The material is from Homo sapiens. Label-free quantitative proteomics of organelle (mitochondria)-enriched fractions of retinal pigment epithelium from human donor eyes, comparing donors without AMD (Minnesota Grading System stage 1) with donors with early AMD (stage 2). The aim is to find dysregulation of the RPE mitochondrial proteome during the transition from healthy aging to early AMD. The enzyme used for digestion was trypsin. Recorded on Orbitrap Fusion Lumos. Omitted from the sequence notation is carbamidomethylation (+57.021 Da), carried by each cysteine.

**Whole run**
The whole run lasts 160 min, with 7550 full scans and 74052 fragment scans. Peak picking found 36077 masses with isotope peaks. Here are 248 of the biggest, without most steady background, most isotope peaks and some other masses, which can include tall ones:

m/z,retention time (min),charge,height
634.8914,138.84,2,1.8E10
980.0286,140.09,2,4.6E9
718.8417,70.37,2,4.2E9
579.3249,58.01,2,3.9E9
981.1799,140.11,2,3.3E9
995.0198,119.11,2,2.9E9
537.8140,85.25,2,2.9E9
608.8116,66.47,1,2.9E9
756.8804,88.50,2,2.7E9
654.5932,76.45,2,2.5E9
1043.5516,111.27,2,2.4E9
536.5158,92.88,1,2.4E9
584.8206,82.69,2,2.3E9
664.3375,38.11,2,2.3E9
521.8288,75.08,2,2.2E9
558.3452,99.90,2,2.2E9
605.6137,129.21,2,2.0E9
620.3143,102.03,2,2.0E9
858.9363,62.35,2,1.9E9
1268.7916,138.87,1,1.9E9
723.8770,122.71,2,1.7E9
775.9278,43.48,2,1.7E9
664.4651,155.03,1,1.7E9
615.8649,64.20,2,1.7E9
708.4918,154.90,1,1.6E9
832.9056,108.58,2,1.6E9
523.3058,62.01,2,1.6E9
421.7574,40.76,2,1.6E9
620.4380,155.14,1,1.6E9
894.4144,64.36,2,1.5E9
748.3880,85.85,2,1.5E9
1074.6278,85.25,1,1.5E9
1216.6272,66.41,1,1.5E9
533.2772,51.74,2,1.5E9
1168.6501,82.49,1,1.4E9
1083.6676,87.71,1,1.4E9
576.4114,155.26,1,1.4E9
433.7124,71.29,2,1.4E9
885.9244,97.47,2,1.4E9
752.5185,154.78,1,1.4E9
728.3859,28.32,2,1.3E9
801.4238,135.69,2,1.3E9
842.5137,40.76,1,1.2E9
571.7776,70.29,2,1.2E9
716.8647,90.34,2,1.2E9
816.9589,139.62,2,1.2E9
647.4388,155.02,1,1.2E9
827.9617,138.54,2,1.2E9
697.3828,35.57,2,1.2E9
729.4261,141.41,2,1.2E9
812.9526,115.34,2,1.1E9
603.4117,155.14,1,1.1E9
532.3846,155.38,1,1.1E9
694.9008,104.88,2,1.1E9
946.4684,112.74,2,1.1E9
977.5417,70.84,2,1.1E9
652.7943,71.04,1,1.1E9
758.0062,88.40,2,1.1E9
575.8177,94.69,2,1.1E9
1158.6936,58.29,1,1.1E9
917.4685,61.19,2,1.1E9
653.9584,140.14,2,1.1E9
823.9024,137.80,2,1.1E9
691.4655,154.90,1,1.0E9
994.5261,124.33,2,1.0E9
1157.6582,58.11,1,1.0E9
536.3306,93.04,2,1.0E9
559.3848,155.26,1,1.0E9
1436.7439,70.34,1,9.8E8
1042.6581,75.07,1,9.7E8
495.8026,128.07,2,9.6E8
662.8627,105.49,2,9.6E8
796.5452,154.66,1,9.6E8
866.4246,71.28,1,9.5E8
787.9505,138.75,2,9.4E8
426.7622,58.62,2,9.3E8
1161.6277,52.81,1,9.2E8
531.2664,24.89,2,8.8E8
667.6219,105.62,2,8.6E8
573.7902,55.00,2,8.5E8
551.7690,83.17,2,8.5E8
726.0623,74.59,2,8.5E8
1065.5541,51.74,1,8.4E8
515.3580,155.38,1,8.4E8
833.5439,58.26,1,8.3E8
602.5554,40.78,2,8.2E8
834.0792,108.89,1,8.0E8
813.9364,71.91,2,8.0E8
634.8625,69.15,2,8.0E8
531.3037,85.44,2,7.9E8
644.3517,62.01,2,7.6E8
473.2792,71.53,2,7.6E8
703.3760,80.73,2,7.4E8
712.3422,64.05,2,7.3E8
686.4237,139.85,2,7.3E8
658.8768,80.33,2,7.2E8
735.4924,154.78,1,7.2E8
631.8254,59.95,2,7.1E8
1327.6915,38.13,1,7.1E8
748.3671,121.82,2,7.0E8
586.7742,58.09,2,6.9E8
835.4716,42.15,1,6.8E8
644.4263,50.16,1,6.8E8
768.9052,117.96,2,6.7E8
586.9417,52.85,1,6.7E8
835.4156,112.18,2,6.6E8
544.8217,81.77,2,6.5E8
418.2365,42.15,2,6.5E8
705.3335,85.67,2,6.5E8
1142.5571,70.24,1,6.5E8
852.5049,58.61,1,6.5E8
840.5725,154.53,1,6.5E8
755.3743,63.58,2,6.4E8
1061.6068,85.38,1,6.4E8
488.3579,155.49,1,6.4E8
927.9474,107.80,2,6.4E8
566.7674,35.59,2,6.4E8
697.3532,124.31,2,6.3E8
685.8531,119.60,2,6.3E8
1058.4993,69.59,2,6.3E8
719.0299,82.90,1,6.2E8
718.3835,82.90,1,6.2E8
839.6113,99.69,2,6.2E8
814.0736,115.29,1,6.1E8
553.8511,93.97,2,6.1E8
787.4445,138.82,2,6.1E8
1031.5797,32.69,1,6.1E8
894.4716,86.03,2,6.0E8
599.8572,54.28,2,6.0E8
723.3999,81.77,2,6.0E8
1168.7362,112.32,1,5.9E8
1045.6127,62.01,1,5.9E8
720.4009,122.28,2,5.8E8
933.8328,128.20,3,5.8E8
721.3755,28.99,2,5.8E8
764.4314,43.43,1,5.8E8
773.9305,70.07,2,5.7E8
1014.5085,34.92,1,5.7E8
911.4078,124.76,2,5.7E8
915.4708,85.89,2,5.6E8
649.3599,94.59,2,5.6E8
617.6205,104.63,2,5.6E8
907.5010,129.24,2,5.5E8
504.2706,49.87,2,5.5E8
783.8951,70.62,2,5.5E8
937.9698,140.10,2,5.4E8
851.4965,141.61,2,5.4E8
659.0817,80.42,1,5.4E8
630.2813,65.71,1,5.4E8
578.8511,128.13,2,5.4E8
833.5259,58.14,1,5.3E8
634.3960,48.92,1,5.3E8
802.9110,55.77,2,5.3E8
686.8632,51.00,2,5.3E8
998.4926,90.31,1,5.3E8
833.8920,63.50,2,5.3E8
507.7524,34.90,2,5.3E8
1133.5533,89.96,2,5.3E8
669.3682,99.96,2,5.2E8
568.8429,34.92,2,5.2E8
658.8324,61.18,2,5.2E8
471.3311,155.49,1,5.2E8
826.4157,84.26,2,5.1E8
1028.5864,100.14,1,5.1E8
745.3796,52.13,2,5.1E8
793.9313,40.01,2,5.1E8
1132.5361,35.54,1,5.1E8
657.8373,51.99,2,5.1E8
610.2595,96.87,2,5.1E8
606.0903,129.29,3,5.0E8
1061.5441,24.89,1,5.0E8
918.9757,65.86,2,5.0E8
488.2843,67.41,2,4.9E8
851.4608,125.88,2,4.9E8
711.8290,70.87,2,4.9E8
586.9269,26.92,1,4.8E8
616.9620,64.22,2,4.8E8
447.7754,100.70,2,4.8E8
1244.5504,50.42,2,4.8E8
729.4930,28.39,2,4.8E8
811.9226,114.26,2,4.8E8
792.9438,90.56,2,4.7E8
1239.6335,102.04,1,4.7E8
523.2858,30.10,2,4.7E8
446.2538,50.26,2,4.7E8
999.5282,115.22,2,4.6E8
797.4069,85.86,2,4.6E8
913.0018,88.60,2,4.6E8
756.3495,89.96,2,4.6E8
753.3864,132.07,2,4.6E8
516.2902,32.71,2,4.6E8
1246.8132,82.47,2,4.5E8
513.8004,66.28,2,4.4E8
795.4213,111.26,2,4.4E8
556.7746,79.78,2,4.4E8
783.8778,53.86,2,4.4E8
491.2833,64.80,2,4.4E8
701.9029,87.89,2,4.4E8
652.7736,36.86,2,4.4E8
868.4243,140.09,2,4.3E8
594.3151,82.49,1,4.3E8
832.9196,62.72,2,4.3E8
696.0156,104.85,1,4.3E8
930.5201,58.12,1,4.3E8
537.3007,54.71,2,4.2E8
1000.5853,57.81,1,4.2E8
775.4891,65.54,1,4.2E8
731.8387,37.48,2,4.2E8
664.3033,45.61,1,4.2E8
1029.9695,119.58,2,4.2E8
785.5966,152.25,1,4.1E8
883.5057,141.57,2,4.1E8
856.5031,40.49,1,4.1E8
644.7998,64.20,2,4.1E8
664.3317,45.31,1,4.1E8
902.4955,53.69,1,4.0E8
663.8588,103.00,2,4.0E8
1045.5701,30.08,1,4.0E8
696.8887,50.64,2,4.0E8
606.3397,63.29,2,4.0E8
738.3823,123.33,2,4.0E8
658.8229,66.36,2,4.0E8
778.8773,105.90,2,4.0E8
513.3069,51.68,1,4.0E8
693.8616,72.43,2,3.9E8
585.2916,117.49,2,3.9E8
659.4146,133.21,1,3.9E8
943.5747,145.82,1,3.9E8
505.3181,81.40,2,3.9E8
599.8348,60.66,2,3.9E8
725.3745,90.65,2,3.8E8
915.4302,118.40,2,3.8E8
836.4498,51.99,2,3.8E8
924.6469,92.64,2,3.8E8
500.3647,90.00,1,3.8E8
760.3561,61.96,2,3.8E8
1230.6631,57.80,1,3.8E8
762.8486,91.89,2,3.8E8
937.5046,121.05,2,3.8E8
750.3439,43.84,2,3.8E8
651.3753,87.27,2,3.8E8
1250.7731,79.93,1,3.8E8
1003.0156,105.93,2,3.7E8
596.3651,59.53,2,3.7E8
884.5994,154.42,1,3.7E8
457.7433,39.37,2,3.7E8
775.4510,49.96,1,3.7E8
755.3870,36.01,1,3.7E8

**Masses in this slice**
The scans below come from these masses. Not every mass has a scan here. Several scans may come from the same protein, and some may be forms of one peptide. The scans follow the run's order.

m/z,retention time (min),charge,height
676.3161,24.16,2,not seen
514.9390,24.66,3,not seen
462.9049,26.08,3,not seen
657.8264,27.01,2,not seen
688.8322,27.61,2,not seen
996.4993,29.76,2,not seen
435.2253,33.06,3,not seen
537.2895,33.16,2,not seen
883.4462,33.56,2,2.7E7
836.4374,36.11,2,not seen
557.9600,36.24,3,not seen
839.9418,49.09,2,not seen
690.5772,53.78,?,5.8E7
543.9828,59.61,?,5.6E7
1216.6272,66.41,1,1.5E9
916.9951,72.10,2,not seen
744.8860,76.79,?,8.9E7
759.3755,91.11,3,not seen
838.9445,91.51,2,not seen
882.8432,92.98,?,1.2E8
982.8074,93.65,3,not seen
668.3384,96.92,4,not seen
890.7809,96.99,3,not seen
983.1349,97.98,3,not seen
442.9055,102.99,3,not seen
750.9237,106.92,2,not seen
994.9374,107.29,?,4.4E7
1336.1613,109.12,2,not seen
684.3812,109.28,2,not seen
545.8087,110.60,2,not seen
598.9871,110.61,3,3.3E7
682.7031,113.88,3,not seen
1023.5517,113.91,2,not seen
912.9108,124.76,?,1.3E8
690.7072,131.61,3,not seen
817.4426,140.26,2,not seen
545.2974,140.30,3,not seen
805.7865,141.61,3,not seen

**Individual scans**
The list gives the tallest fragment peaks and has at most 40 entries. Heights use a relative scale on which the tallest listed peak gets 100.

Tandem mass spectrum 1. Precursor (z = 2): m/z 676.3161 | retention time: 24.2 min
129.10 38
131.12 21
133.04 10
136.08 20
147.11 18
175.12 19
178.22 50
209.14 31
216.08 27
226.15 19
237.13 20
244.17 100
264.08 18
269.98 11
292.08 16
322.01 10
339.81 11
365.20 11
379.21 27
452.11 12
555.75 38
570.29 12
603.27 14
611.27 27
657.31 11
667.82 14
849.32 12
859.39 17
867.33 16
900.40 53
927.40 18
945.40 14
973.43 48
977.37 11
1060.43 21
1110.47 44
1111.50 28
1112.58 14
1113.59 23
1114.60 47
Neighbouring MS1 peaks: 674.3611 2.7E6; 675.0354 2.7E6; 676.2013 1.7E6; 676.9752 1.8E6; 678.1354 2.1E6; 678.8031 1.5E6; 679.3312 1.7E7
Identified fragments: 147.11 is y1 +K, 244.17 is y2 +P, 859.39 is y7, 973.43 is y8 +N, 1110.47 is y9 +H, 555.75 is y9^2, 379.21 is b3 +IQH, 945.40 is b8, 603.27 is b10^2 +YP, 129.10 is y1-18, 226.15 is y2-18, 611.27 is y10-17^2, 927.40 is b8-18, 136.08 is imm(Y)
Interpretation: IQHNSDYSYPK - 0.99
Source protein: Trafficking protein particle complex subunit 8 (TRAPPC8, Q9Y2L5)

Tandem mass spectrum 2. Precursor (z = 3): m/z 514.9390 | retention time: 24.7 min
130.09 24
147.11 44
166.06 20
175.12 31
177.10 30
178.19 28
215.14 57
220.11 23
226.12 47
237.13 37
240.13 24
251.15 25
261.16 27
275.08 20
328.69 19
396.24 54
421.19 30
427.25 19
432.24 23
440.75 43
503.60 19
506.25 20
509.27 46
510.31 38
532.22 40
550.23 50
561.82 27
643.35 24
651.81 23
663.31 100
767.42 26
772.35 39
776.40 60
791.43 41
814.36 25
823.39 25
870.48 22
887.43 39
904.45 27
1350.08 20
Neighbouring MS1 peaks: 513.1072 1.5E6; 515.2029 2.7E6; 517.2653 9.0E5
Identified fragments: 147.11 is y1 +K, 261.16 is y2 +N, 421.19 is y3 +C, 550.23 is y4 +E, 663.31 is y5 +L, 776.40 is y6 +L, 904.45 is y7 +Q, 510.31 is b4, 767.42 is b6 +EQ, 440.75 is b7^2 +L, 561.82 is b9^2 +LE, 130.09 is y1-17, 532.22 is y4-18, 887.43 is y7-17, 432.24 is b7-17^2, 509.27 is p-17^3, 226.12 is PQ internal, 275.08 is CN internal
Interpretation: RKPQEQLLECNK - 0.99
Source protein: Solute carrier family 2, facilitated glucose transporter member 12 (SLC2A12, Q8TD20)

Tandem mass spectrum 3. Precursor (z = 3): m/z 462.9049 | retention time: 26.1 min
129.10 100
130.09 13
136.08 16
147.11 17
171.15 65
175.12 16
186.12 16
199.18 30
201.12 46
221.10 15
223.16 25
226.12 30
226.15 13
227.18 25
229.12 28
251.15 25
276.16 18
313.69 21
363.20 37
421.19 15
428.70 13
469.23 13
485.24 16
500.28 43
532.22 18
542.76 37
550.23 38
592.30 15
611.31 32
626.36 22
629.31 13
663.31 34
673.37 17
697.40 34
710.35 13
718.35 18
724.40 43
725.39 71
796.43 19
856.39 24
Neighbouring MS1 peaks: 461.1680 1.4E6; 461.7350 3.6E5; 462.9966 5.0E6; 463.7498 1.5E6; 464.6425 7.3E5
Relative to scan 2, the neutral mass is about 156.10 Da lighter. Recurring here: that scan's y1, y3, y4 and y5. Shifted by that mass: that scan's b6 to 611.31 (b5 here).
Identified fragments: 147.11 is y1 +K, 421.19 is y3 +CN, 550.23 is y4 +E, 663.31 is y5 +L, 226.15 is b2 +KP, 611.31 is b5 +QEQ, 724.40 is b6 +L, 129.10 is y1-18, 130.09 is y1-17, 532.22 is y4-18
Interpretation: KPQEQLLECNK - 0.99
Source protein: Solute carrier family 2, facilitated glucose transporter member 12 (SLC2A12, Q8TD20)

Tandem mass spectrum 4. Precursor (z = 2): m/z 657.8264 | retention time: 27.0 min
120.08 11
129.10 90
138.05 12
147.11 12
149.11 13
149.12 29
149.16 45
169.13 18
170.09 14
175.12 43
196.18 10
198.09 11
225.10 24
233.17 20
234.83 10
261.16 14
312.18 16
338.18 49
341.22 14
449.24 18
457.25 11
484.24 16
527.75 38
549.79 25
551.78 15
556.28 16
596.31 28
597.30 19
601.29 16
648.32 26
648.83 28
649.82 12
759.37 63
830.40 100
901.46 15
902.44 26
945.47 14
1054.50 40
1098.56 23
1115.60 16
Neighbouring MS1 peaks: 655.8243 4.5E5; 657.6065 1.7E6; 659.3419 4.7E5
Identified fragments: 175.12 is y1 +R, 312.18 is y2 +H, 449.24 is y3 +H, 596.31 is y4 +F, 759.37 is y5 +Y, 830.40 is y6 +A, 484.24 is y7^2 +H, 1054.50 is y8 +S, 527.75 is y8^2, 601.29 is y9^2 +F, 261.16 is b2 +IF, 556.28 is b5 +SHA, 233.17 is a2, 648.83 is p-18^2, 225.10 is SH internal, 120.08 is imm(F)
Interpretation: IFSHAYFHHR - 0.99
Source protein: MOB-like protein phocein (MOB4, Q9Y3A3)

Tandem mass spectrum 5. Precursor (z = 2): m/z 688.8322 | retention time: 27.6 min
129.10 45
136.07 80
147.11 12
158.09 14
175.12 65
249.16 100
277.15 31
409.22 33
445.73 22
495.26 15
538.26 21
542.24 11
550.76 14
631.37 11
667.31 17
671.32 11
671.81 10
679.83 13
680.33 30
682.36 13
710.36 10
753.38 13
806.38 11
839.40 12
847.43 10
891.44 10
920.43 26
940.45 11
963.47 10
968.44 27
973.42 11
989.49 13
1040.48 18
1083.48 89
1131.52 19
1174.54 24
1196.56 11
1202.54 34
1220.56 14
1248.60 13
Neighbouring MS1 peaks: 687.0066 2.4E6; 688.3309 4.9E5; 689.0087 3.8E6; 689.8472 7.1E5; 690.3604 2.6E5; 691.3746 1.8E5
Identified fragments: 175.12 is y1 +R, 409.22 is y3 +YA, 538.26 is y4 +E, 667.31 is y5 +E, 550.76 is y8^2 +YNR, 277.15 is b2 +YI, 710.36 is b5 +YNR, 839.40 is b6 +E, 968.44 is b7 +E, 1131.52 is b8 +Y, 1202.54 is b9 +A, 158.09 is y1-17, 806.38 is y6-17, 920.43 is y7-17, 1083.48 is y8-17, 542.24 is y8-17^2, 1196.56 is y9-17, 249.16 is a2, 682.36 is a5, 940.45 is a7, 1174.54 is a9, 679.83 is p-18^2, 680.33 is p-17^2, 136.07 is imm(Y)
Interpretation: YIYNREEYAR - 0.99
Source protein: HLA class II histocompatibility antigen, DQ beta 1 chain (HLA-DQB1, P01920)

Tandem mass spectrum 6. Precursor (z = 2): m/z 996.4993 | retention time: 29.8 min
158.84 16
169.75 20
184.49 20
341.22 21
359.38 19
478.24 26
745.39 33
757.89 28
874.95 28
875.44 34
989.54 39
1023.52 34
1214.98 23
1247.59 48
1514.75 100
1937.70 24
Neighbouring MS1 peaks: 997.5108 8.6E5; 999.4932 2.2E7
Identified fragments: 1023.52 is y9, 1247.59 is y11 +HS, 1514.75 is y14 +PAV, 757.89 is y14^2, 874.95 is y16^2 +PH, 478.24 is b5, 745.39 is b8 +PAV
Interpretation: ATAPHPAVHSPSAEVTYTR - 0.60 / another sequence or form - 0.40
Source protein: Sorting nexin-19 (SNX19, Q92543), if the peptide is right

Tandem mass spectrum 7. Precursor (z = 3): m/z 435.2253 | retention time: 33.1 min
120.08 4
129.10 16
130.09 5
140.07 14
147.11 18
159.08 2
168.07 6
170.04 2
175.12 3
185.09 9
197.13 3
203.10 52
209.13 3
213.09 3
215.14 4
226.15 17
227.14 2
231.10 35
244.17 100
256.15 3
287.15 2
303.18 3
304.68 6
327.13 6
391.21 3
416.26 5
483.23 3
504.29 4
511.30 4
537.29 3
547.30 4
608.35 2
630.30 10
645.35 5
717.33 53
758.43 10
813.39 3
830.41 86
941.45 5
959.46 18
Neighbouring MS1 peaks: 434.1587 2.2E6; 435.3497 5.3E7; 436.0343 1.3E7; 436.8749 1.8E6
Identified fragments: 147.11 is y1 +K, 244.17 is y2 +P, 537.29 is y9^2, 231.10 is b2 +TE, 129.10 is y1-18, 130.09 is y1-17, 226.15 is y2-18, 227.14 is y2-17, 213.09 is b2-18, 203.10 is a2, 327.13 is PND internal, 391.21 is SFR internal, 483.23 is RPND internal, 504.29 is ISFR internal, 120.08 is imm(F)
Interpretation: TEISFRPNDPK - 0.90
Source protein: Sodium/potassium-transporting ATPase subunit beta-1 (ATP1B1, P05026)

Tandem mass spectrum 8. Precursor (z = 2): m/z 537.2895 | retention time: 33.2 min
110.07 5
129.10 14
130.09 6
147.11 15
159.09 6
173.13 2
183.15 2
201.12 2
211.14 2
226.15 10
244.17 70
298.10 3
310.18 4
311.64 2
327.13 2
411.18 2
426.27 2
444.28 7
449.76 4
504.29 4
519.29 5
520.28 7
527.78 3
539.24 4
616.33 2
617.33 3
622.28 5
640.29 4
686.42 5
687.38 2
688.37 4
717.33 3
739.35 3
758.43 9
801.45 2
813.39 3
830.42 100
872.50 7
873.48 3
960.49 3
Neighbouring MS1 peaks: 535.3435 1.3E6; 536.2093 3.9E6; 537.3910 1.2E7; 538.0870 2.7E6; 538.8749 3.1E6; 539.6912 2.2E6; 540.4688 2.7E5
Identified fragments: 147.11 is y1 +K, 244.17 is y2 +P, 960.49 is y8, 201.12 is b2 +IS, 504.29 is b4 +FR, 830.42 is b7 +PND, 129.10 is y1-18, 130.09 is y1-17, 226.15 is y2-18, 813.39 is b7-17, 173.13 is a2, 327.13 is PND internal
Interpretation: ISFRPNDPK - 0.99
Source protein: Sodium/potassium-transporting ATPase subunit beta-1 (ATP1B1, P05026)

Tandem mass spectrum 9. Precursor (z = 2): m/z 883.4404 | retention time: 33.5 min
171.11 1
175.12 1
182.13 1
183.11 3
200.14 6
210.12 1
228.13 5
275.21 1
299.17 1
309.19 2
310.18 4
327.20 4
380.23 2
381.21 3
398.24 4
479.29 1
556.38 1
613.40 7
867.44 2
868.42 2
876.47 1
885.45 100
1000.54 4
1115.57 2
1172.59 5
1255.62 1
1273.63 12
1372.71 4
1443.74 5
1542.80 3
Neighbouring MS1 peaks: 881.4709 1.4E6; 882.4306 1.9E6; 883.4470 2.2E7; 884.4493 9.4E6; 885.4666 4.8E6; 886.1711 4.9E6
Identified fragments: -
Interpretation: none found

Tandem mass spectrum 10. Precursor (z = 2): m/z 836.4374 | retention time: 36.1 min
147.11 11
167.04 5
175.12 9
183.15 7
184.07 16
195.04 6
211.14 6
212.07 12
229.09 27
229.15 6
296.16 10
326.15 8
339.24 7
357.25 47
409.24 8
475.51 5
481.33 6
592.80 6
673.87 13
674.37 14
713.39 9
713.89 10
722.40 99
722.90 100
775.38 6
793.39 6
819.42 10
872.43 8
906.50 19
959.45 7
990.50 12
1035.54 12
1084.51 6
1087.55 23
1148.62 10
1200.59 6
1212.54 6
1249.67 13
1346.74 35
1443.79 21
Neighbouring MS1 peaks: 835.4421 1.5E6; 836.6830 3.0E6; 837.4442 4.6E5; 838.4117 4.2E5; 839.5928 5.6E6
Identified fragments: 147.11 is y1 +K, 357.25 is y3 +PL, 906.50 is y8, 1035.54 is y9 +E, 1148.62 is y10 +L, 1249.67 is y11 +T, 1346.74 is y12 +P, 673.87 is y12^2, 1443.79 is y13 +P, 722.40 is y13^2, 229.09 is b2 +NN, 326.15 is b3 +P, 339.24 is y3-18, 713.39 is y13-18^2, 713.89 is y13-17^2, 212.07 is b2-17, 183.15 is PL-28 internal, 211.14 is PL internal, 296.16 is PPT internal, 409.24 is PPTL internal, 674.37 is y12^2+i, 722.90 is y13^2+i
Interpretation: NNPPTLEGNYSKPLK - 0.99
Source protein: Serine/threonine-protein kinase 24 (STK24, Q9Y6E0)

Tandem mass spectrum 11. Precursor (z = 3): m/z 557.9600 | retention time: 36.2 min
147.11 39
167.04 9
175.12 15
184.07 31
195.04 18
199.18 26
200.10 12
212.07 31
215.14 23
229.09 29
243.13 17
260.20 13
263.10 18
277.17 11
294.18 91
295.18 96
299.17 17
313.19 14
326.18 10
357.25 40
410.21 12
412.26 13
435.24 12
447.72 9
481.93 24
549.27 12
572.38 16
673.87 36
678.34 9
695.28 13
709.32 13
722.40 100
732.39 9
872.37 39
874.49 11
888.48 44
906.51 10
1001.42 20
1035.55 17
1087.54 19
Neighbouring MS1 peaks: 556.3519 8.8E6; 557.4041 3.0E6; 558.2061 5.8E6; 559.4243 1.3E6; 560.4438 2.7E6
Same neutral mass as scan 10, in a different charge state and at about the same time. Shared peaks include that scan's b2, y1, y3, y8, y9, y12^2 and y13^2.
Identified fragments: 147.11 is y1 +K, 260.20 is y2 +L, 357.25 is y3 +P, 572.38 is y5 +SK, 906.51 is y8 +GNY, 1035.55 is y9 +E, 673.87 is y12^2 +PTL, 722.40 is y13^2 +P, 481.93 is y13^3, 229.09 is b2 +NN, 212.07 is b2-17, 313.19 is SKP internal
Interpretation: NNPPTLEGNYSKPLK - 0.99
Source protein: Serine/threonine-protein kinase 24 (STK24, Q9Y6E0)

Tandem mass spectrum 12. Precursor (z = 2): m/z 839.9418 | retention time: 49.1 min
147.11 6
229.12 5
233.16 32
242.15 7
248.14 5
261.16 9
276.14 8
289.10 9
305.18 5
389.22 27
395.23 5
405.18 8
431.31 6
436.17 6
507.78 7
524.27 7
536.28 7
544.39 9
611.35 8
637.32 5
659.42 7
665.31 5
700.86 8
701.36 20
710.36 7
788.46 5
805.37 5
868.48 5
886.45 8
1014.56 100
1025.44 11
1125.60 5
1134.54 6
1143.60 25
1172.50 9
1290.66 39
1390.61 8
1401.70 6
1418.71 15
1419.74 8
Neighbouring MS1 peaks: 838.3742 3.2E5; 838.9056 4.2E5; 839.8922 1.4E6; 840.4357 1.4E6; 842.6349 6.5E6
Identified fragments: 147.11 is y1 +K, 431.31 is y3 +KR, 544.39 is y4 +I, 659.42 is y5 +D, 788.46 is y6 +E, 1014.56 is y8 +PE, 507.78 is y8^2, 1143.60 is y9 +E, 1290.66 is y10 +F, 1418.71 is y11 +Q, 261.16 is b2 +FI, 389.22 is b3 +Q, 536.28 is b4 +F, 1125.60 is y9-18, 637.32 is y10-17^2, 1401.70 is y11-17, 700.86 is y11-18^2, 701.36 is y11-17^2, 233.16 is a2, 229.12 is DI internal, 242.15 is IQ internal, 248.14 is QF-28 internal, 276.14 is QF internal, 405.18 is QFE internal
Interpretation: FIQFEPEEDIKRK - 0.99
Source protein: Ufm1-specific protease 2 (UFSP2, Q9NUQ7)

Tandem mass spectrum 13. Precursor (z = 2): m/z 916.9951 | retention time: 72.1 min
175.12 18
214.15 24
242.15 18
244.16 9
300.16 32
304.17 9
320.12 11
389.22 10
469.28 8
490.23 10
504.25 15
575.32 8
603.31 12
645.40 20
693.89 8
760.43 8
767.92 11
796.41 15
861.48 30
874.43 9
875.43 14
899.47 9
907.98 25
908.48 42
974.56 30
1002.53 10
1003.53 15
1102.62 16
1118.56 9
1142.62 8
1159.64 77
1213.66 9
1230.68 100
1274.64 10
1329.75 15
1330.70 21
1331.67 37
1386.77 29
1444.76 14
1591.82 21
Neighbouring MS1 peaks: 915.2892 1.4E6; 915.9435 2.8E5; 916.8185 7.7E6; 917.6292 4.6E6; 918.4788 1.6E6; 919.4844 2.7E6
Identified fragments: 175.12 is y1 +R, 645.40 is y5, 760.43 is y6 +D, 861.48 is y7 +T, 974.56 is y8 +L, 1102.62 is y9 +Q, 1159.64 is y10 +G, 1230.68 is y11 +A, 1329.75 is y12 +V, 1386.77 is y13 +G, 693.89 is y13^2, 300.16 is b3 +LAD, 504.25 is b5 +FG, 603.31 is b6 +V, 1142.62 is y10-17, 1213.66 is y11-17, 575.32 is a6, 907.98 is p-18^2, 908.48 is p-17^2, 214.15 is QL-28 internal, 242.15 is QL internal, 304.17 is FGV internal, 320.12 is DFG internal
Interpretation: LADFGVAGQLTDTQIKR - 0.99
Source protein: Serine/threonine-protein kinase 24 (STK24, Q9Y6E0) (or a close relative)

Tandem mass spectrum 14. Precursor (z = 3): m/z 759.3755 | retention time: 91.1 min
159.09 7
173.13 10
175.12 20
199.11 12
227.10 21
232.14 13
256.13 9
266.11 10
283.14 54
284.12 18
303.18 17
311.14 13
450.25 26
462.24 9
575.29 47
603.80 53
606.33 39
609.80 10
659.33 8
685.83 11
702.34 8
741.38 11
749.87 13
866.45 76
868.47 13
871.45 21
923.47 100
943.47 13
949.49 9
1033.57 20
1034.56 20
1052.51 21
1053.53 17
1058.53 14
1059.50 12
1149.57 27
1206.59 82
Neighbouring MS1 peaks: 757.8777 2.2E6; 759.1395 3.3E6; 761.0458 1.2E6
Identified fragments: -
Interpretation: unassigned
A peptide near this m/z would explain some peaks: FYGPEGPYGVFAGR (2+), giving 175.12 is y1, 232.14 is y2, 303.18 is y3, 311.14 is b2, 450.25 is y4, 606.33 is y6, 866.45 is y8, 923.47 is y9, 1052.51 is y10, 1149.57 is y11, 1206.59 is y12

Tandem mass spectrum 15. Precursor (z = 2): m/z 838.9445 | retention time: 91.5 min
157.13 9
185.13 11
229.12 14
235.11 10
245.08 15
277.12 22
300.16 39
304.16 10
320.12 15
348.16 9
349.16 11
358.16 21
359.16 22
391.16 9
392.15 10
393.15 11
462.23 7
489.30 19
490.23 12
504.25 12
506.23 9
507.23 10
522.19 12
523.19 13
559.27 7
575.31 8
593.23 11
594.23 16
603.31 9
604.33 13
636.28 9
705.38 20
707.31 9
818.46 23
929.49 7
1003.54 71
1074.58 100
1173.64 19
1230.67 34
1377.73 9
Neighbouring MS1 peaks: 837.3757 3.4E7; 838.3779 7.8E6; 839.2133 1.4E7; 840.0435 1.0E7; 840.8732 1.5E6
Relative to scan 13, this peptide measures about 156.10 Da lighter. Recurring here: that scan's b3, b5 and b6. Shifted by that mass: scan 13's y5 to 489.30 (y4 here), y6 to 604.33 (y5 here), y7 to 705.38 (y6 here), y8 to 818.46 (y7 here), y10 to 1003.54 (y9 here).
Identified fragments: 489.30 is y4, 604.33 is y5 +D, 705.38 is y6 +T, 818.46 is y7 +L, 1003.54 is y9 +GQ, 1074.58 is y10 +A, 1173.64 is y11 +V, 1230.67 is y12 +G, 1377.73 is y13 +F, 185.13 is b2 +LA, 300.16 is b3 +D, 504.25 is b5 +FG, 603.31 is b6 +V, 929.49 is y8-17, 157.13 is a2, 304.16 is FGV internal, 320.12 is DFG internal, 391.16 is ADFG internal
Interpretation: LADFGVAGQLTDTQIK - 0.99
Source protein: Serine/threonine-protein kinase 24 (STK24, Q9Y6E0) (or a close relative)

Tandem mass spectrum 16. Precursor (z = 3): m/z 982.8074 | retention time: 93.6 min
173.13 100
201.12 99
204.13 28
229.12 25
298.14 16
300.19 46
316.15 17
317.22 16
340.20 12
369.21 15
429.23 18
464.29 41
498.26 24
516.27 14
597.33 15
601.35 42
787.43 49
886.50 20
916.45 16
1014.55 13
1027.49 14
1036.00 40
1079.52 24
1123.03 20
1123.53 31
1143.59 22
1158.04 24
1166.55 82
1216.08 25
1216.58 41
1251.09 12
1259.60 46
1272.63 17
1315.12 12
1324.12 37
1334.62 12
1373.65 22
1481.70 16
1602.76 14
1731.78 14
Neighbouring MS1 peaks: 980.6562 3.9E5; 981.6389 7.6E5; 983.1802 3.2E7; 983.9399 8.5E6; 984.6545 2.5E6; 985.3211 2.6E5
Identified fragments: 204.13 is y2 +GK, 317.22 is y3 +L, 464.29 is y4 +F, 601.35 is y5 +H, 787.43 is y6 +W, 886.50 is y7 +V, 1014.55 is y8 +Q, 1143.59 is y9 +E, 1602.76 is y13, 1036.00 is y17^2, 1079.52 is y18^2 +S, 1123.03 is y19^2 +S, 1166.55 is y20^2 +S, 1216.08 is y21^2 +V, 1259.60 is y22^2 +S, 1324.12 is y23^2 +E, 1373.65 is y24^2 +V, 201.12 is b2 +SL, 300.19 is b3 +V, 429.23 is b4 +E, 516.27 is b5 +S, 1027.49 is y17-17^2, 1158.04 is y20-17^2, 1251.09 is y22-17^2, 1315.12 is y23-18^2, 498.26 is b5-18, 597.33 is b6-18, 173.13 is a2, 229.12 is VE internal, 298.14 is VES-18 internal, 316.15 is VES internal, 340.20 is PNK internal, 1123.53 is y19^2+i, 1216.58 is y21^2+i
Interpretation: SLVESVSSSPNKESNEEEQVWHFLGK - 0.99
Source protein: Inorganic pyrophosphatase 2, mitochondrial (PPA2, Q9H2U2)

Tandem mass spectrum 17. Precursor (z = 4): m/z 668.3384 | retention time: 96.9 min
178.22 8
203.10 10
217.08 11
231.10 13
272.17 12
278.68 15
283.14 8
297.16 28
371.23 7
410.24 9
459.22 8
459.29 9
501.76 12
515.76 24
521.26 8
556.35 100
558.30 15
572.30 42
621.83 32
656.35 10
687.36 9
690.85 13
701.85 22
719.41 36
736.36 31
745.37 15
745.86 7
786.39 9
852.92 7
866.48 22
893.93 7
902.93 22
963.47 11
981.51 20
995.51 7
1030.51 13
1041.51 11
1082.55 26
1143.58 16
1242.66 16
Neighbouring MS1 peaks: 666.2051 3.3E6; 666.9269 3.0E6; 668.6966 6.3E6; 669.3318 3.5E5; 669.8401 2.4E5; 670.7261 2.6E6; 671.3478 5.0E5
Identified fragments: 459.29 is y4, 556.35 is y5 +P, 278.68 is y5^2, 719.41 is y6 +Y, 866.48 is y7 +F, 981.51 is y8 +D, 1082.55 is y9 +T, 231.10 is b2 +TE, 459.22 is b8^2, 1030.51 is b9 +L, 515.76 is b9^2, 1143.58 is b10 +L, 572.30 is b10^2, 1242.66 is b11 +V, 621.83 is b11^2, 701.85 is b12^2 +C, 745.37 is b13^2 +S, 902.93 is b16^2 +VTD, 371.23 is y3-17, 736.36 is b13-18^2, 786.39 is b14-17^2, 893.93 is b16-18^2, 203.10 is a2, 217.08 is TD internal, 297.16 is PAQ internal, 410.24 is PAQI internal
Interpretation: TEALNHHNLLVCSVTDFYPAQIK - 0.99
Source protein: HLA class II histocompatibility antigen, DQ beta 1 chain (HLA-DQB1, P01920) (or a close relative)

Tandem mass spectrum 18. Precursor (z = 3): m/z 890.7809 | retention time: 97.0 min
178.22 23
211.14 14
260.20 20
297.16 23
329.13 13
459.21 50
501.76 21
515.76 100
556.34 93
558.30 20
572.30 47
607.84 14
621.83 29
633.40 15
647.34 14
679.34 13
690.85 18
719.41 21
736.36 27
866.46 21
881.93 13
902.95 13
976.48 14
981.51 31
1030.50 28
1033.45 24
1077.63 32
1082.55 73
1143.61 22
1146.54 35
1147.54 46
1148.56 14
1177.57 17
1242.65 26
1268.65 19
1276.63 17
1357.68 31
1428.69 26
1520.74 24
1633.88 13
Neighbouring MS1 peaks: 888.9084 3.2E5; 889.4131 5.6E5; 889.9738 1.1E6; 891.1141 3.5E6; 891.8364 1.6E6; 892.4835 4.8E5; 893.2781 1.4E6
The same neutral mass as scan 17, in a different charge state and at about the same time. Recurring here: that scan's b9^2, b10^2, b11, b11^2, y5, y6, y8 and y9.
Identified fragments: 260.20 is y2 +IK, 556.34 is y5 +PAQ, 719.41 is y6 +Y, 981.51 is y8 +DF, 1082.55 is y9 +T, 1268.65 is y11 +SV, 1428.69 is y12 +C, 459.21 is b8^2, 1030.50 is b9 +L, 515.76 is b9^2, 572.30 is b10^2 +L, 1242.65 is b11 +V, 621.83 is b11^2, 976.48 is b17^2, 1276.63 is y22-17^2, 736.36 is b13-18^2, 297.16 is PAQ internal
Interpretation: TEALNHHNLLVCSVTDFYPAQIK - 0.99
Source protein: HLA class II histocompatibility antigen, DQ beta 1 chain (HLA-DQB1, P01920) (or a close relative)

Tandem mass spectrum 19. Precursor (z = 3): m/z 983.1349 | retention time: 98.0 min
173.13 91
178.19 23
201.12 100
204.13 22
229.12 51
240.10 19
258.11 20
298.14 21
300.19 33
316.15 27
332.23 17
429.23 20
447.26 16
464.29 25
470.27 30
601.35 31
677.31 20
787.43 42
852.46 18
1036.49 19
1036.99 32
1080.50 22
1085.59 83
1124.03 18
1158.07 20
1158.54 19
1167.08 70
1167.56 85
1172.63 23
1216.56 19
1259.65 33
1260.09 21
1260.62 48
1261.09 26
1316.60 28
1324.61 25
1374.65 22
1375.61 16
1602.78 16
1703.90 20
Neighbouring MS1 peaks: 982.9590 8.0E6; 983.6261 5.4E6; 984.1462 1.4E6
Compared with scan 16, the neutral mass is about 0.98 Da heavier. Shared peaks include that scan's b2, b3, b4, y2, y4, y5 and y6. Moved by the same mass, divided by the ion's charge: scan 16's y17^2 to 1036.49, y21^2 to 1216.56, y22^2 to 1260.09, y23^2 to 1324.61.
Identified fragments: 204.13 is y2 +GK, 464.29 is y4 +FL, 601.35 is y5 +H, 787.43 is y6 +W, 1036.49 is y17^2, 1216.56 is y21^2, 1260.09 is y22^2 +S, 1324.61 is y23^2 +E, 201.12 is b2 +SL, 300.19 is b3 +V, 429.23 is b4 +E, 447.26 is y4-17, 173.13 is a2, 298.14 is VES-18 internal, 316.15 is VES internal, 1036.99 is y17^2+i
Interpretation: SLVESVSSSPN[+0.9840]KESNEEEQVWHFLGK - 0.60 / SLVESVSSSPNKESN[+0.9840]EEEQVWHFLGK - 0.20 / another sequence or form - 0.20
Too few site-determining ions to place the modification firmly.
Source protein: Inorganic pyrophosphatase 2, mitochondrial (PPA2, Q9H2U2), if the peptide is right

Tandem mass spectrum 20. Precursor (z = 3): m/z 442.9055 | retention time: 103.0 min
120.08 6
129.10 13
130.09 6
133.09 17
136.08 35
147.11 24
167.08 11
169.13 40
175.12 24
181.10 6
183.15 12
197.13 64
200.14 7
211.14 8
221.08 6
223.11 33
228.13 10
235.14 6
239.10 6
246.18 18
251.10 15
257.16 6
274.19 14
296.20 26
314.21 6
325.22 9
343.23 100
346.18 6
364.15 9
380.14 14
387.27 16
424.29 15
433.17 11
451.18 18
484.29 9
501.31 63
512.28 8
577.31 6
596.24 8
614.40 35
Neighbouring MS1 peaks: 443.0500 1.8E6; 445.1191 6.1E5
Identified fragments: 175.12 is y1 +R, 274.19 is y2 +V, 387.27 is y3 +I, 501.31 is y4 +N, 614.40 is y5 +L, 251.10 is b2 +SY, 380.14 is b3 +E, 451.18 is b4 +A, 257.16 is y2-17, 484.29 is y4-17, 433.17 is b4-18, 596.24 is b5-18, 223.11 is a2, 200.14 is LN-28 internal, 228.13 is LN internal, 364.15 is YEA internal, 136.08 is imm(Y)
Interpretation: SYEAYVLNIVR - 0.99
Source protein: Sodium/potassium-transporting ATPase subunit beta-1 (ATP1B1, P05026)

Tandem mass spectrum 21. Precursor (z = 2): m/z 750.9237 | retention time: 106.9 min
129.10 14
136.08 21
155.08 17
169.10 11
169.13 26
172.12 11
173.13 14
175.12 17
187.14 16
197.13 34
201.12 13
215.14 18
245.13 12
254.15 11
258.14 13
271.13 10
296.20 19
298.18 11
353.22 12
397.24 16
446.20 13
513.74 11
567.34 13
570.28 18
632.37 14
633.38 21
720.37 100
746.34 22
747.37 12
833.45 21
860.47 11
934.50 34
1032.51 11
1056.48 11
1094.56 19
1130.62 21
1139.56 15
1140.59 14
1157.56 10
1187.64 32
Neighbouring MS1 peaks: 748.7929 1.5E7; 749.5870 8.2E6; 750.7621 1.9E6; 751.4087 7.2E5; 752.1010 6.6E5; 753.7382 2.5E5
Identified fragments: 720.37 is y6, 833.45 is y7 +L, 934.50 is y8 +T, 1130.62 is y10 +PV, 1187.64 is y11 +G, 215.14 is b2 +LT, 567.34 is b6, 129.10 is y1-18, 258.14 is y2-17, 197.13 is b2-18, 296.20 is b3-18, 353.22 is b4-18, 187.14 is a2, 155.08 is GP internal, 173.13 is TV-28 internal, 201.12 is TV internal, 254.15 is VGP internal, 298.18 is PVT internal, 446.20 is PSNF internal
Interpretation: LTVGPVTLPSNFQK - 0.90
Source protein: Post-GPI attachment to proteins factor 6 (PGAP6, Q9HCN3)

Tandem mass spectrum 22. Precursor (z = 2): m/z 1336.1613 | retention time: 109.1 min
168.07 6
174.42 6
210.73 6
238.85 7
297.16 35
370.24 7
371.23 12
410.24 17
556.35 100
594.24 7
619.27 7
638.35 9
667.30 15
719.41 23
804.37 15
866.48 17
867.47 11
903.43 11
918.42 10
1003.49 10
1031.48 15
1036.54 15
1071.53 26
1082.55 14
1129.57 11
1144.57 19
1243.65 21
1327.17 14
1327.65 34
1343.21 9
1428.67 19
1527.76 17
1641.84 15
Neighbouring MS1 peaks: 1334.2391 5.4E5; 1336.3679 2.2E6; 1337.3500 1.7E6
Against scan 17, this peptide measures about 0.98 Da heavier. Recurring here: scan 17's y5, y6, y7 and y9. Moved by the same mass, divided by the ion's charge: scan 17's b9 to 1031.48, b10 to 1144.57, b11 to 1243.65, b16^2 to 903.43.
Identified fragments: 556.35 is y5, 719.41 is y6 +Y, 866.48 is y7 +F, 1082.55 is y9 +TD, 1428.67 is y12 +CSV, 1527.76 is y13 +V, 1071.53 is y18^2, 667.30 is b6, 804.37 is b7 +H, 918.42 is b8 +N, 1031.48 is b9 +L, 1144.57 is b10 +L, 1243.65 is b11 +V, 903.43 is b16^2, 370.24 is y3-18, 371.23 is y3-17, 1327.17 is p-18^2, 1327.65 is p-17^2, 297.16 is PAQ internal, 410.24 is PAQI internal
Interpretation: TEALN[+0.9840]HHNLLVCSVTDFYPAQIK - 0.85 / another sequence or form - 0.15
Source protein: HLA class II histocompatibility antigen, DQ beta 1 chain (HLA-DQB1, P01920) (or a close relative)

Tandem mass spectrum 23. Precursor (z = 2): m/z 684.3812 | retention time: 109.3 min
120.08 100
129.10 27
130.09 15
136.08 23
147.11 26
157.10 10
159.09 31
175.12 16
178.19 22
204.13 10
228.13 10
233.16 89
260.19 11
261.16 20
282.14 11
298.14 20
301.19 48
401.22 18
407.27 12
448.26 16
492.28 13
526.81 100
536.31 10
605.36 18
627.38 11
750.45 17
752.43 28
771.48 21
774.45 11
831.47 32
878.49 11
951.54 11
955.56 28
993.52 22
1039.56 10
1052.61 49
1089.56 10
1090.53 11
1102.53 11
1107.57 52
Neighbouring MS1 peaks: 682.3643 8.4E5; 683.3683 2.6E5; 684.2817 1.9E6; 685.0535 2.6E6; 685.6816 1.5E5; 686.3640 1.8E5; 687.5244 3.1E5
Identified fragments: 147.11 is y1 +K, 204.13 is y2 +G, 301.19 is y3 +P, 448.26 is y4 +F, 771.48 is y7 +PLL, 955.56 is y9 +PS, 1052.61 is y10 +P, 526.81 is y10^2, 129.10 is y1-18, 130.09 is y1-17, 298.14 is b3-18, 233.16 is LF-28 internal, 261.16 is LF internal, 282.14 is PPS internal, 492.28 is PPSPL internal, 605.36 is PPSPLL internal, 120.08 is imm(F)
Interpretation: DSLPPSPLLFPGK - 0.99
Source protein: NHL repeat-containing protein 2 (NHLRC2, Q8NBF2)

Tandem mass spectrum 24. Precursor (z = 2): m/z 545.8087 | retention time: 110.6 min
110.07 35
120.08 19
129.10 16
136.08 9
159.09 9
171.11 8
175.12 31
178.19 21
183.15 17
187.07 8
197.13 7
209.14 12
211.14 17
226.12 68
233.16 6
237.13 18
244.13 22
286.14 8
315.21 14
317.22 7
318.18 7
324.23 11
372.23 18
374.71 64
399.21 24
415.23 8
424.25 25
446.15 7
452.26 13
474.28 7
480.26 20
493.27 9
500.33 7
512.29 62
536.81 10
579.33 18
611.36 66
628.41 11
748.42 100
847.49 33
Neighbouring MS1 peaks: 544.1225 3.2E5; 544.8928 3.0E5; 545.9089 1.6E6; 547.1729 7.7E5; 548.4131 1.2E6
Identified fragments: 175.12 is y1 +R, 399.21 is y3 +SH, 512.29 is y4 +L, 611.36 is y5 +V, 748.42 is y6 +H, 374.71 is y6^2, 847.49 is y7 +V, 424.25 is y7^2, 244.13 is b3 +GSV, 480.26 is b5 +VH, 579.33 is b6 +V, 226.12 is b3-18, 452.26 is a5, 536.81 is p-18^2, 209.14 is VH-28 internal, 237.13 is VH internal, 110.07 is imm(H)
Interpretation: GSVVHVLSHR - 0.99
Source protein: MTOR-associated protein MEAK7 (MEAK7, Q6P9B6)

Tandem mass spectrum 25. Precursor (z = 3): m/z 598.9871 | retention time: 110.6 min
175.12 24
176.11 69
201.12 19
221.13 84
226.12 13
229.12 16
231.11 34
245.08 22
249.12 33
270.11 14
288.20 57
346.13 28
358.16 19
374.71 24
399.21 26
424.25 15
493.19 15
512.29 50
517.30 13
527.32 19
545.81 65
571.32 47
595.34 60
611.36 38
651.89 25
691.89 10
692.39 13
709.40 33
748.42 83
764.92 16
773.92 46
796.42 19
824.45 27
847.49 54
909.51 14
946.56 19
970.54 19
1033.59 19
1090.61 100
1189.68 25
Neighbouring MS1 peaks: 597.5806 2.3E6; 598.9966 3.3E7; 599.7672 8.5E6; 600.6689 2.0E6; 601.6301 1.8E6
Compared with scan 24, the neutral mass is about 704.34 Da heavier. Recurring here: scan 24's y1, y3, y4, y5, y6, y6^2, y7 and y7^2.
Identified fragments: 175.12 is y1 +R, 399.21 is y3 +SH, 512.29 is y4 +L, 611.36 is y5 +V, 748.42 is y6 +H, 374.71 is y6^2, 847.49 is y7 +V, 424.25 is y7^2, 946.56 is y8 +V, 1033.59 is y9 +S, 517.30 is y9^2, 1090.61 is y10 +G, 545.81 is y10^2, 1189.68 is y11 +V, 595.34 is y11^2, 651.89 is y12^2 +L, 709.40 is y13^2 +D, 773.92 is y14^2 +E, 824.45 is y15^2 +T, 249.12 is b2 +FT, 493.19 is b4 +ED, 764.92 is y14-18^2, 231.11 is b2-18, 221.13 is a2, 201.12 is LS internal, 229.12 is DL internal, 245.08 is ED internal, 346.13 is TED internal, 358.16 is EDL internal
Interpretation: FTEDLVGSVVHVLSHR - 0.99
Source protein: MTOR-associated protein MEAK7 (MEAK7, Q6P9B6)
Another precursor seems to contribute: AKDIVPGDIVEIAVGDKVPADIR (4+), giving 288.20 is y2, 527.32 is b5, 571.32 is y5, 796.42 is b8, 909.51 is b9, 970.54 is y9

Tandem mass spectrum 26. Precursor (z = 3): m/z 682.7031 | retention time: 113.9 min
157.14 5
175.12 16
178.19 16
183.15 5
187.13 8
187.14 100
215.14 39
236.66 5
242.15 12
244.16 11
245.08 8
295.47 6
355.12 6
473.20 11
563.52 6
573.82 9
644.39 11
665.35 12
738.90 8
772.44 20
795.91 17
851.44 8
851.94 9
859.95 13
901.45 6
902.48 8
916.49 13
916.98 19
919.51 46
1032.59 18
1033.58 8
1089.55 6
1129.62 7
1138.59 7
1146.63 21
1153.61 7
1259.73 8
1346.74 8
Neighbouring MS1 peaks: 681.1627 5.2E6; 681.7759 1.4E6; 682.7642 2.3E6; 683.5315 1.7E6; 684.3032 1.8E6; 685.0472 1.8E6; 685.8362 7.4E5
Identified fragments: 175.12 is y1 +R, 644.39 is y5, 772.44 is y6 +Q, 919.51 is y7 +F, 1032.59 is y8 +I, 1146.63 is y9 +N, 573.82 is y9^2, 1259.73 is y10 +L, 1346.74 is y11 +S, 795.91 is y13^2 +DE, 859.95 is y14^2 +Q, 916.49 is y15^2 +L, 215.14 is b2 +TL, 902.48 is y7-17, 1129.62 is y9-17, 851.44 is y14-17^2, 187.14 is a2, 242.15 is LQ internal, 245.08 is DE internal, 851.94 is y14-17^2+i, 916.98 is y15^2+i
Interpretation: TLLQDESLNIFQNLNKR - 0.99
Source protein: Cone cGMP-specific 3',5'-cyclic phosphodiesterase subunit alpha' (PDE6C, P51160)

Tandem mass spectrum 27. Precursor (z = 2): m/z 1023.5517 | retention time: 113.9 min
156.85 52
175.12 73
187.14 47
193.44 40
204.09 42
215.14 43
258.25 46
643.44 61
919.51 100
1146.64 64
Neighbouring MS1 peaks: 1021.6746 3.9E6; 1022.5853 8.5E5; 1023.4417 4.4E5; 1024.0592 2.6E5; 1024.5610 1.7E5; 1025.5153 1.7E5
The same neutral mass as scan 26, at another charge and at about the same time. The peaks in common include that scan's b2, y1, y7 and y9.
Identified fragments: 175.12 is y1 +R, 919.51 is y7, 1146.64 is y9 +NI, 215.14 is b2 +TL, 187.14 is a2
Interpretation: TLLQDESLNIFQNLNKR - 0.90
Source protein: Cone cGMP-specific 3',5'-cyclic phosphodiesterase subunit alpha' (PDE6C, P51160)

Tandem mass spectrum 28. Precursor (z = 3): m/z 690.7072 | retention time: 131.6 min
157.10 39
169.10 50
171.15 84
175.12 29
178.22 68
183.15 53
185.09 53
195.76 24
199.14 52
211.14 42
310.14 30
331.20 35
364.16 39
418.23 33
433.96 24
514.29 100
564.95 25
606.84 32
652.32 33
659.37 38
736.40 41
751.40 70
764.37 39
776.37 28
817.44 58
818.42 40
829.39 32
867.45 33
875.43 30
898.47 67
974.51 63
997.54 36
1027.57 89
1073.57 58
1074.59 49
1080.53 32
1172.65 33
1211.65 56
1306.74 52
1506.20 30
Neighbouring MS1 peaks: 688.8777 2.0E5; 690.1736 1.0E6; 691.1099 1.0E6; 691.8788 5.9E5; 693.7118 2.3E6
Identified fragments: 652.32 is y5, 751.40 is y6 +V, 898.47 is y7 +F, 997.54 is y8 +V, 1306.74 is y11 +PLV, 199.14 is b2 +VV, 764.37 is b7, 974.51 is b9 +PL, 1073.57 is b10 +V, 1172.65 is b11 +V, 171.15 is a2, 364.16 is PHE internal
Interpretation: VVMAPHEPLVVFVDNYIK - 0.90
Source protein: Vacuolar protein sorting-associated protein 53 homolog (VPS53, Q5VIR6)

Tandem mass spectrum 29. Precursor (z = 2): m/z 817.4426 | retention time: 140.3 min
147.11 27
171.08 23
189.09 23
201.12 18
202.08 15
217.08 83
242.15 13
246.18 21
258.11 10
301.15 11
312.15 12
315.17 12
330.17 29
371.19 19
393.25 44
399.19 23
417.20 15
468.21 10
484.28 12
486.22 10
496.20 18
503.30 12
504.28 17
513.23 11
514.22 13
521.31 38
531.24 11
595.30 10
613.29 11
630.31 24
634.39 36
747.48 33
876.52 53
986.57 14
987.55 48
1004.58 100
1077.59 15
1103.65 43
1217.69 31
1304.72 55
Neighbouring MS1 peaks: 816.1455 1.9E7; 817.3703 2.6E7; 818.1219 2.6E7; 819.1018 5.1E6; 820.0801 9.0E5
Identified fragments: 147.11 is y1 +K, 246.18 is y2 +V, 393.25 is y3 +F, 521.31 is y4 +Q, 634.39 is y5 +L, 747.48 is y6 +L, 876.52 is y7 +E, 1004.58 is y8 +Q, 1103.65 is y9 +V, 1217.69 is y10 +N, 1304.72 is y11 +S, 217.08 is b2 +TD, 330.17 is b3 +L, 417.20 is b4 +S, 531.24 is b5 +N, 630.31 is b6 +V, 503.30 is y4-18, 504.28 is y4-17, 986.57 is y8-18, 987.55 is y8-17, 312.15 is b3-18, 399.19 is b4-18, 513.23 is b5-18, 514.22 is b5-17, 189.09 is a2, 201.12 is LS internal, 202.08 is SN internal, 242.15 is LQ internal, 258.11 is QE internal, 301.15 is SNV internal, 315.17 is LSN internal, 371.19 is QEL internal, 484.28 is QELL internal
Interpretation: TDLSNVQELLQFVK - 0.99
Source protein: Protein O-glucosyltransferase 1 (POGLUT1, Q8NBL1)

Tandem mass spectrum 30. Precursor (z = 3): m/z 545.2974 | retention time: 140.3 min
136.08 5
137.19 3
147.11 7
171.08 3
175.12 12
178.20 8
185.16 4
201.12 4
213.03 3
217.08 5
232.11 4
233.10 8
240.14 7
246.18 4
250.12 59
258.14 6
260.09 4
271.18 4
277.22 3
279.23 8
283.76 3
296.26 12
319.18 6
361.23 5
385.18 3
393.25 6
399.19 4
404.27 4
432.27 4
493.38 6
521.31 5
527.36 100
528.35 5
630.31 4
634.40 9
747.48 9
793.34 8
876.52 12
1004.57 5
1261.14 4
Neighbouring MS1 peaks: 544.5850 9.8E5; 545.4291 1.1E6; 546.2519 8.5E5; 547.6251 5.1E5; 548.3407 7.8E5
The same neutral mass as scan 29, in a different charge state and at about the same time. Recurring here: scan 29's b6, y1, y2, y3, y4, y5, y6 and y7.
Identified fragments: 147.11 is y1 +K, 246.18 is y2 +V, 393.25 is y3 +F, 521.31 is y4 +Q, 634.40 is y5 +L, 747.48 is y6 +L, 876.52 is y7 +E, 217.08 is b2 +TD, 630.31 is b6, 399.19 is b4-18
Interpretation: TDLSNVQELLQFVK - 0.99
Source protein: Protein O-glucosyltransferase 1 (POGLUT1, Q8NBL1)

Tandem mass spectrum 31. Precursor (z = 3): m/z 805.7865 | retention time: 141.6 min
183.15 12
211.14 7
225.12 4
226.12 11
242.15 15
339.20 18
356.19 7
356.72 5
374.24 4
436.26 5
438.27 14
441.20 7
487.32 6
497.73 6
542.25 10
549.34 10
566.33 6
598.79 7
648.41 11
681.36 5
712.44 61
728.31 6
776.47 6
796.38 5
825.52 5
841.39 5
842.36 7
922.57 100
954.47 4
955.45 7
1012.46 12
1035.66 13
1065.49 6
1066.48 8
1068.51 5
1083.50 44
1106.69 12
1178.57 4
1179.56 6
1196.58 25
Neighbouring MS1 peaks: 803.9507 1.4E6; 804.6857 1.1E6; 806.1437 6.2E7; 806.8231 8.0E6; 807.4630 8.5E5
Identified fragments: 374.24 is y3 +VQK, 487.32 is y4 +L, 712.44 is y6 +PQ, 356.72 is y6^2, 825.52 is y7 +L, 922.57 is y8 +P, 1035.66 is y9 +L, 1106.69 is y10 +A, 242.15 is b2 +LQ, 356.19 is b3 +N, 681.36 is b6 +PDL, 796.38 is b7 +D, 1012.46 is b9 +SE, 1083.50 is b10 +A, 1196.58 is b11 +L, 225.12 is b2-17, 1065.49 is b10-18, 1066.48 is b10-17, 1178.57 is b11-18, 1179.56 is b11-17, 183.15 is LP-28 internal, 211.14 is LP internal, 226.12 is PQ internal, 339.20 is LPQ internal, 436.26 is PLPQ internal, 438.27 is PQLV internal, 441.20 is PDLD internal, 549.34 is PLPQL internal, 566.33 is PQLVQ internal, 648.41 is PLPQLV internal
Interpretation: LQNPDLDSEALLALPLPQLVQK - 0.99
Source protein: Fatty-acid amide hydrolase 1 (FAAH, O00519)

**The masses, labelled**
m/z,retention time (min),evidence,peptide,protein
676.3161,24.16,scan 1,IQHNSDYSYPK,TRAPPC8
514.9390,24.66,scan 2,RKPQEQLLECNK,SLC2A12
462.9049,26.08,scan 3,KPQEQLLECNK,SLC2A12
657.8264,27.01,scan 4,IFSHAYFHHR,MOB4
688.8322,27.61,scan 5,YIYNREEYAR,HLA-DQB1
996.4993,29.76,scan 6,ATAPHPAVHSPSAEVTYTR (uncertain),"SNX19, if the peptide is right"
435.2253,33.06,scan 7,TEISFRPNDPK,ATP1B1
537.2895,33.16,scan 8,ISFRPNDPK,ATP1B1
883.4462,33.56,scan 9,unknown,-
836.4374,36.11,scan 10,NNPPTLEGNYSKPLK,STK24
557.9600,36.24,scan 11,NNPPTLEGNYSKPLK,STK24
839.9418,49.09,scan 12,FIQFEPEEDIKRK,UFSP2
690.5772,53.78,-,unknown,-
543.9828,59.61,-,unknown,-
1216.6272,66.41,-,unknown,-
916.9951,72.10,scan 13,LADFGVAGQLTDTQIKR,STK24 (or a close relative)
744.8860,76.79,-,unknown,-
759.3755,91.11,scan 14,unknown,-
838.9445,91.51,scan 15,LADFGVAGQLTDTQIK,STK24 (or a close relative)
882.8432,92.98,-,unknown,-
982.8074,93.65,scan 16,SLVESVSSSPNKESNEEEQVWHFLGK,PPA2
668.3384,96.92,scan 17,TEALNHHNLLVCSVTDFYPAQIK,HLA-DQB1 (or a close relative)
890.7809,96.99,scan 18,TEALNHHNLLVCSVTDFYPAQIK,HLA-DQB1 (or a close relative)
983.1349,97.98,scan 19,SLVESVSSSPN[+0.9840]KESNEEEQVWHFLGK (uncertain),"PPA2, if the peptide is right"
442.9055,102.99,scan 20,SYEAYVLNIVR,ATP1B1
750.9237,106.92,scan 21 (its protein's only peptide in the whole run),LTVGPVTLPSNFQK,PGAP6 (rests on one peptide)
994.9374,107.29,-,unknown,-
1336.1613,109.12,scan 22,TEALN[+0.9840]HHNLLVCSVTDFYPAQIK,HLA-DQB1 (or a close relative)
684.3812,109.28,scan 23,DSLPPSPLLFPGK,NHLRC2
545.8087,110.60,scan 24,GSVVHVLSHR,MEAK7
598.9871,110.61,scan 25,FTEDLVGSVVHVLSHR,MEAK7
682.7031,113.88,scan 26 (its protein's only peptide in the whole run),TLLQDESLNIFQNLNKR,PDE6C (rests on one peptide)
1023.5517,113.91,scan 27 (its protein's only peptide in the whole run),TLLQDESLNIFQNLNKR,PDE6C (rests on one peptide)
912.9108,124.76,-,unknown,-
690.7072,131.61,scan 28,VVMAPHEPLVVFVDNYIK,VPS53
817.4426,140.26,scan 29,TDLSNVQELLQFVK,POGLUT1
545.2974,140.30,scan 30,TDLSNVQELLQFVK,POGLUT1
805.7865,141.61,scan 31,LQNPDLDSEALLALPLPQLVQK,FAAH

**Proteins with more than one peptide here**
- Scans 2 and 3: 2 peptides of Solute carrier family 2, facilitated glucose transporter member 12 (SLC2A12, Q8TD20). These scans cover residues 592-603 of its 617 residues.
- Scans 5, 17, 18 and 22: 2 peptides of HLA class II histocompatibility antigen, DQ beta 1 chain (HLA-DQB1, P01920). These scans cover residues 62-71 and 138-160 of its 261 residues. 1 of the peptides could also come from a close relative.
- Scans 7, 8 and 20: 3 peptides of Sodium/potassium-transporting ATPase subunit beta-1 (ATP1B1, P05026). These scans cover residues 86-107 of its 303 residues.
- Scans 10, 11, 13 and 15: 3 peptides of Serine/threonine-protein kinase 24 (STK24, Q9Y6E0). These scans cover residues 172-188 and 246-260 of its 443 residues. 2 of the peptides could also come from a close relative.
- Scans 24 and 25: 2 peptides of MTOR-associated protein MEAK7 (MEAK7, Q6P9B6). These scans cover residues 129-144 of its 456 residues.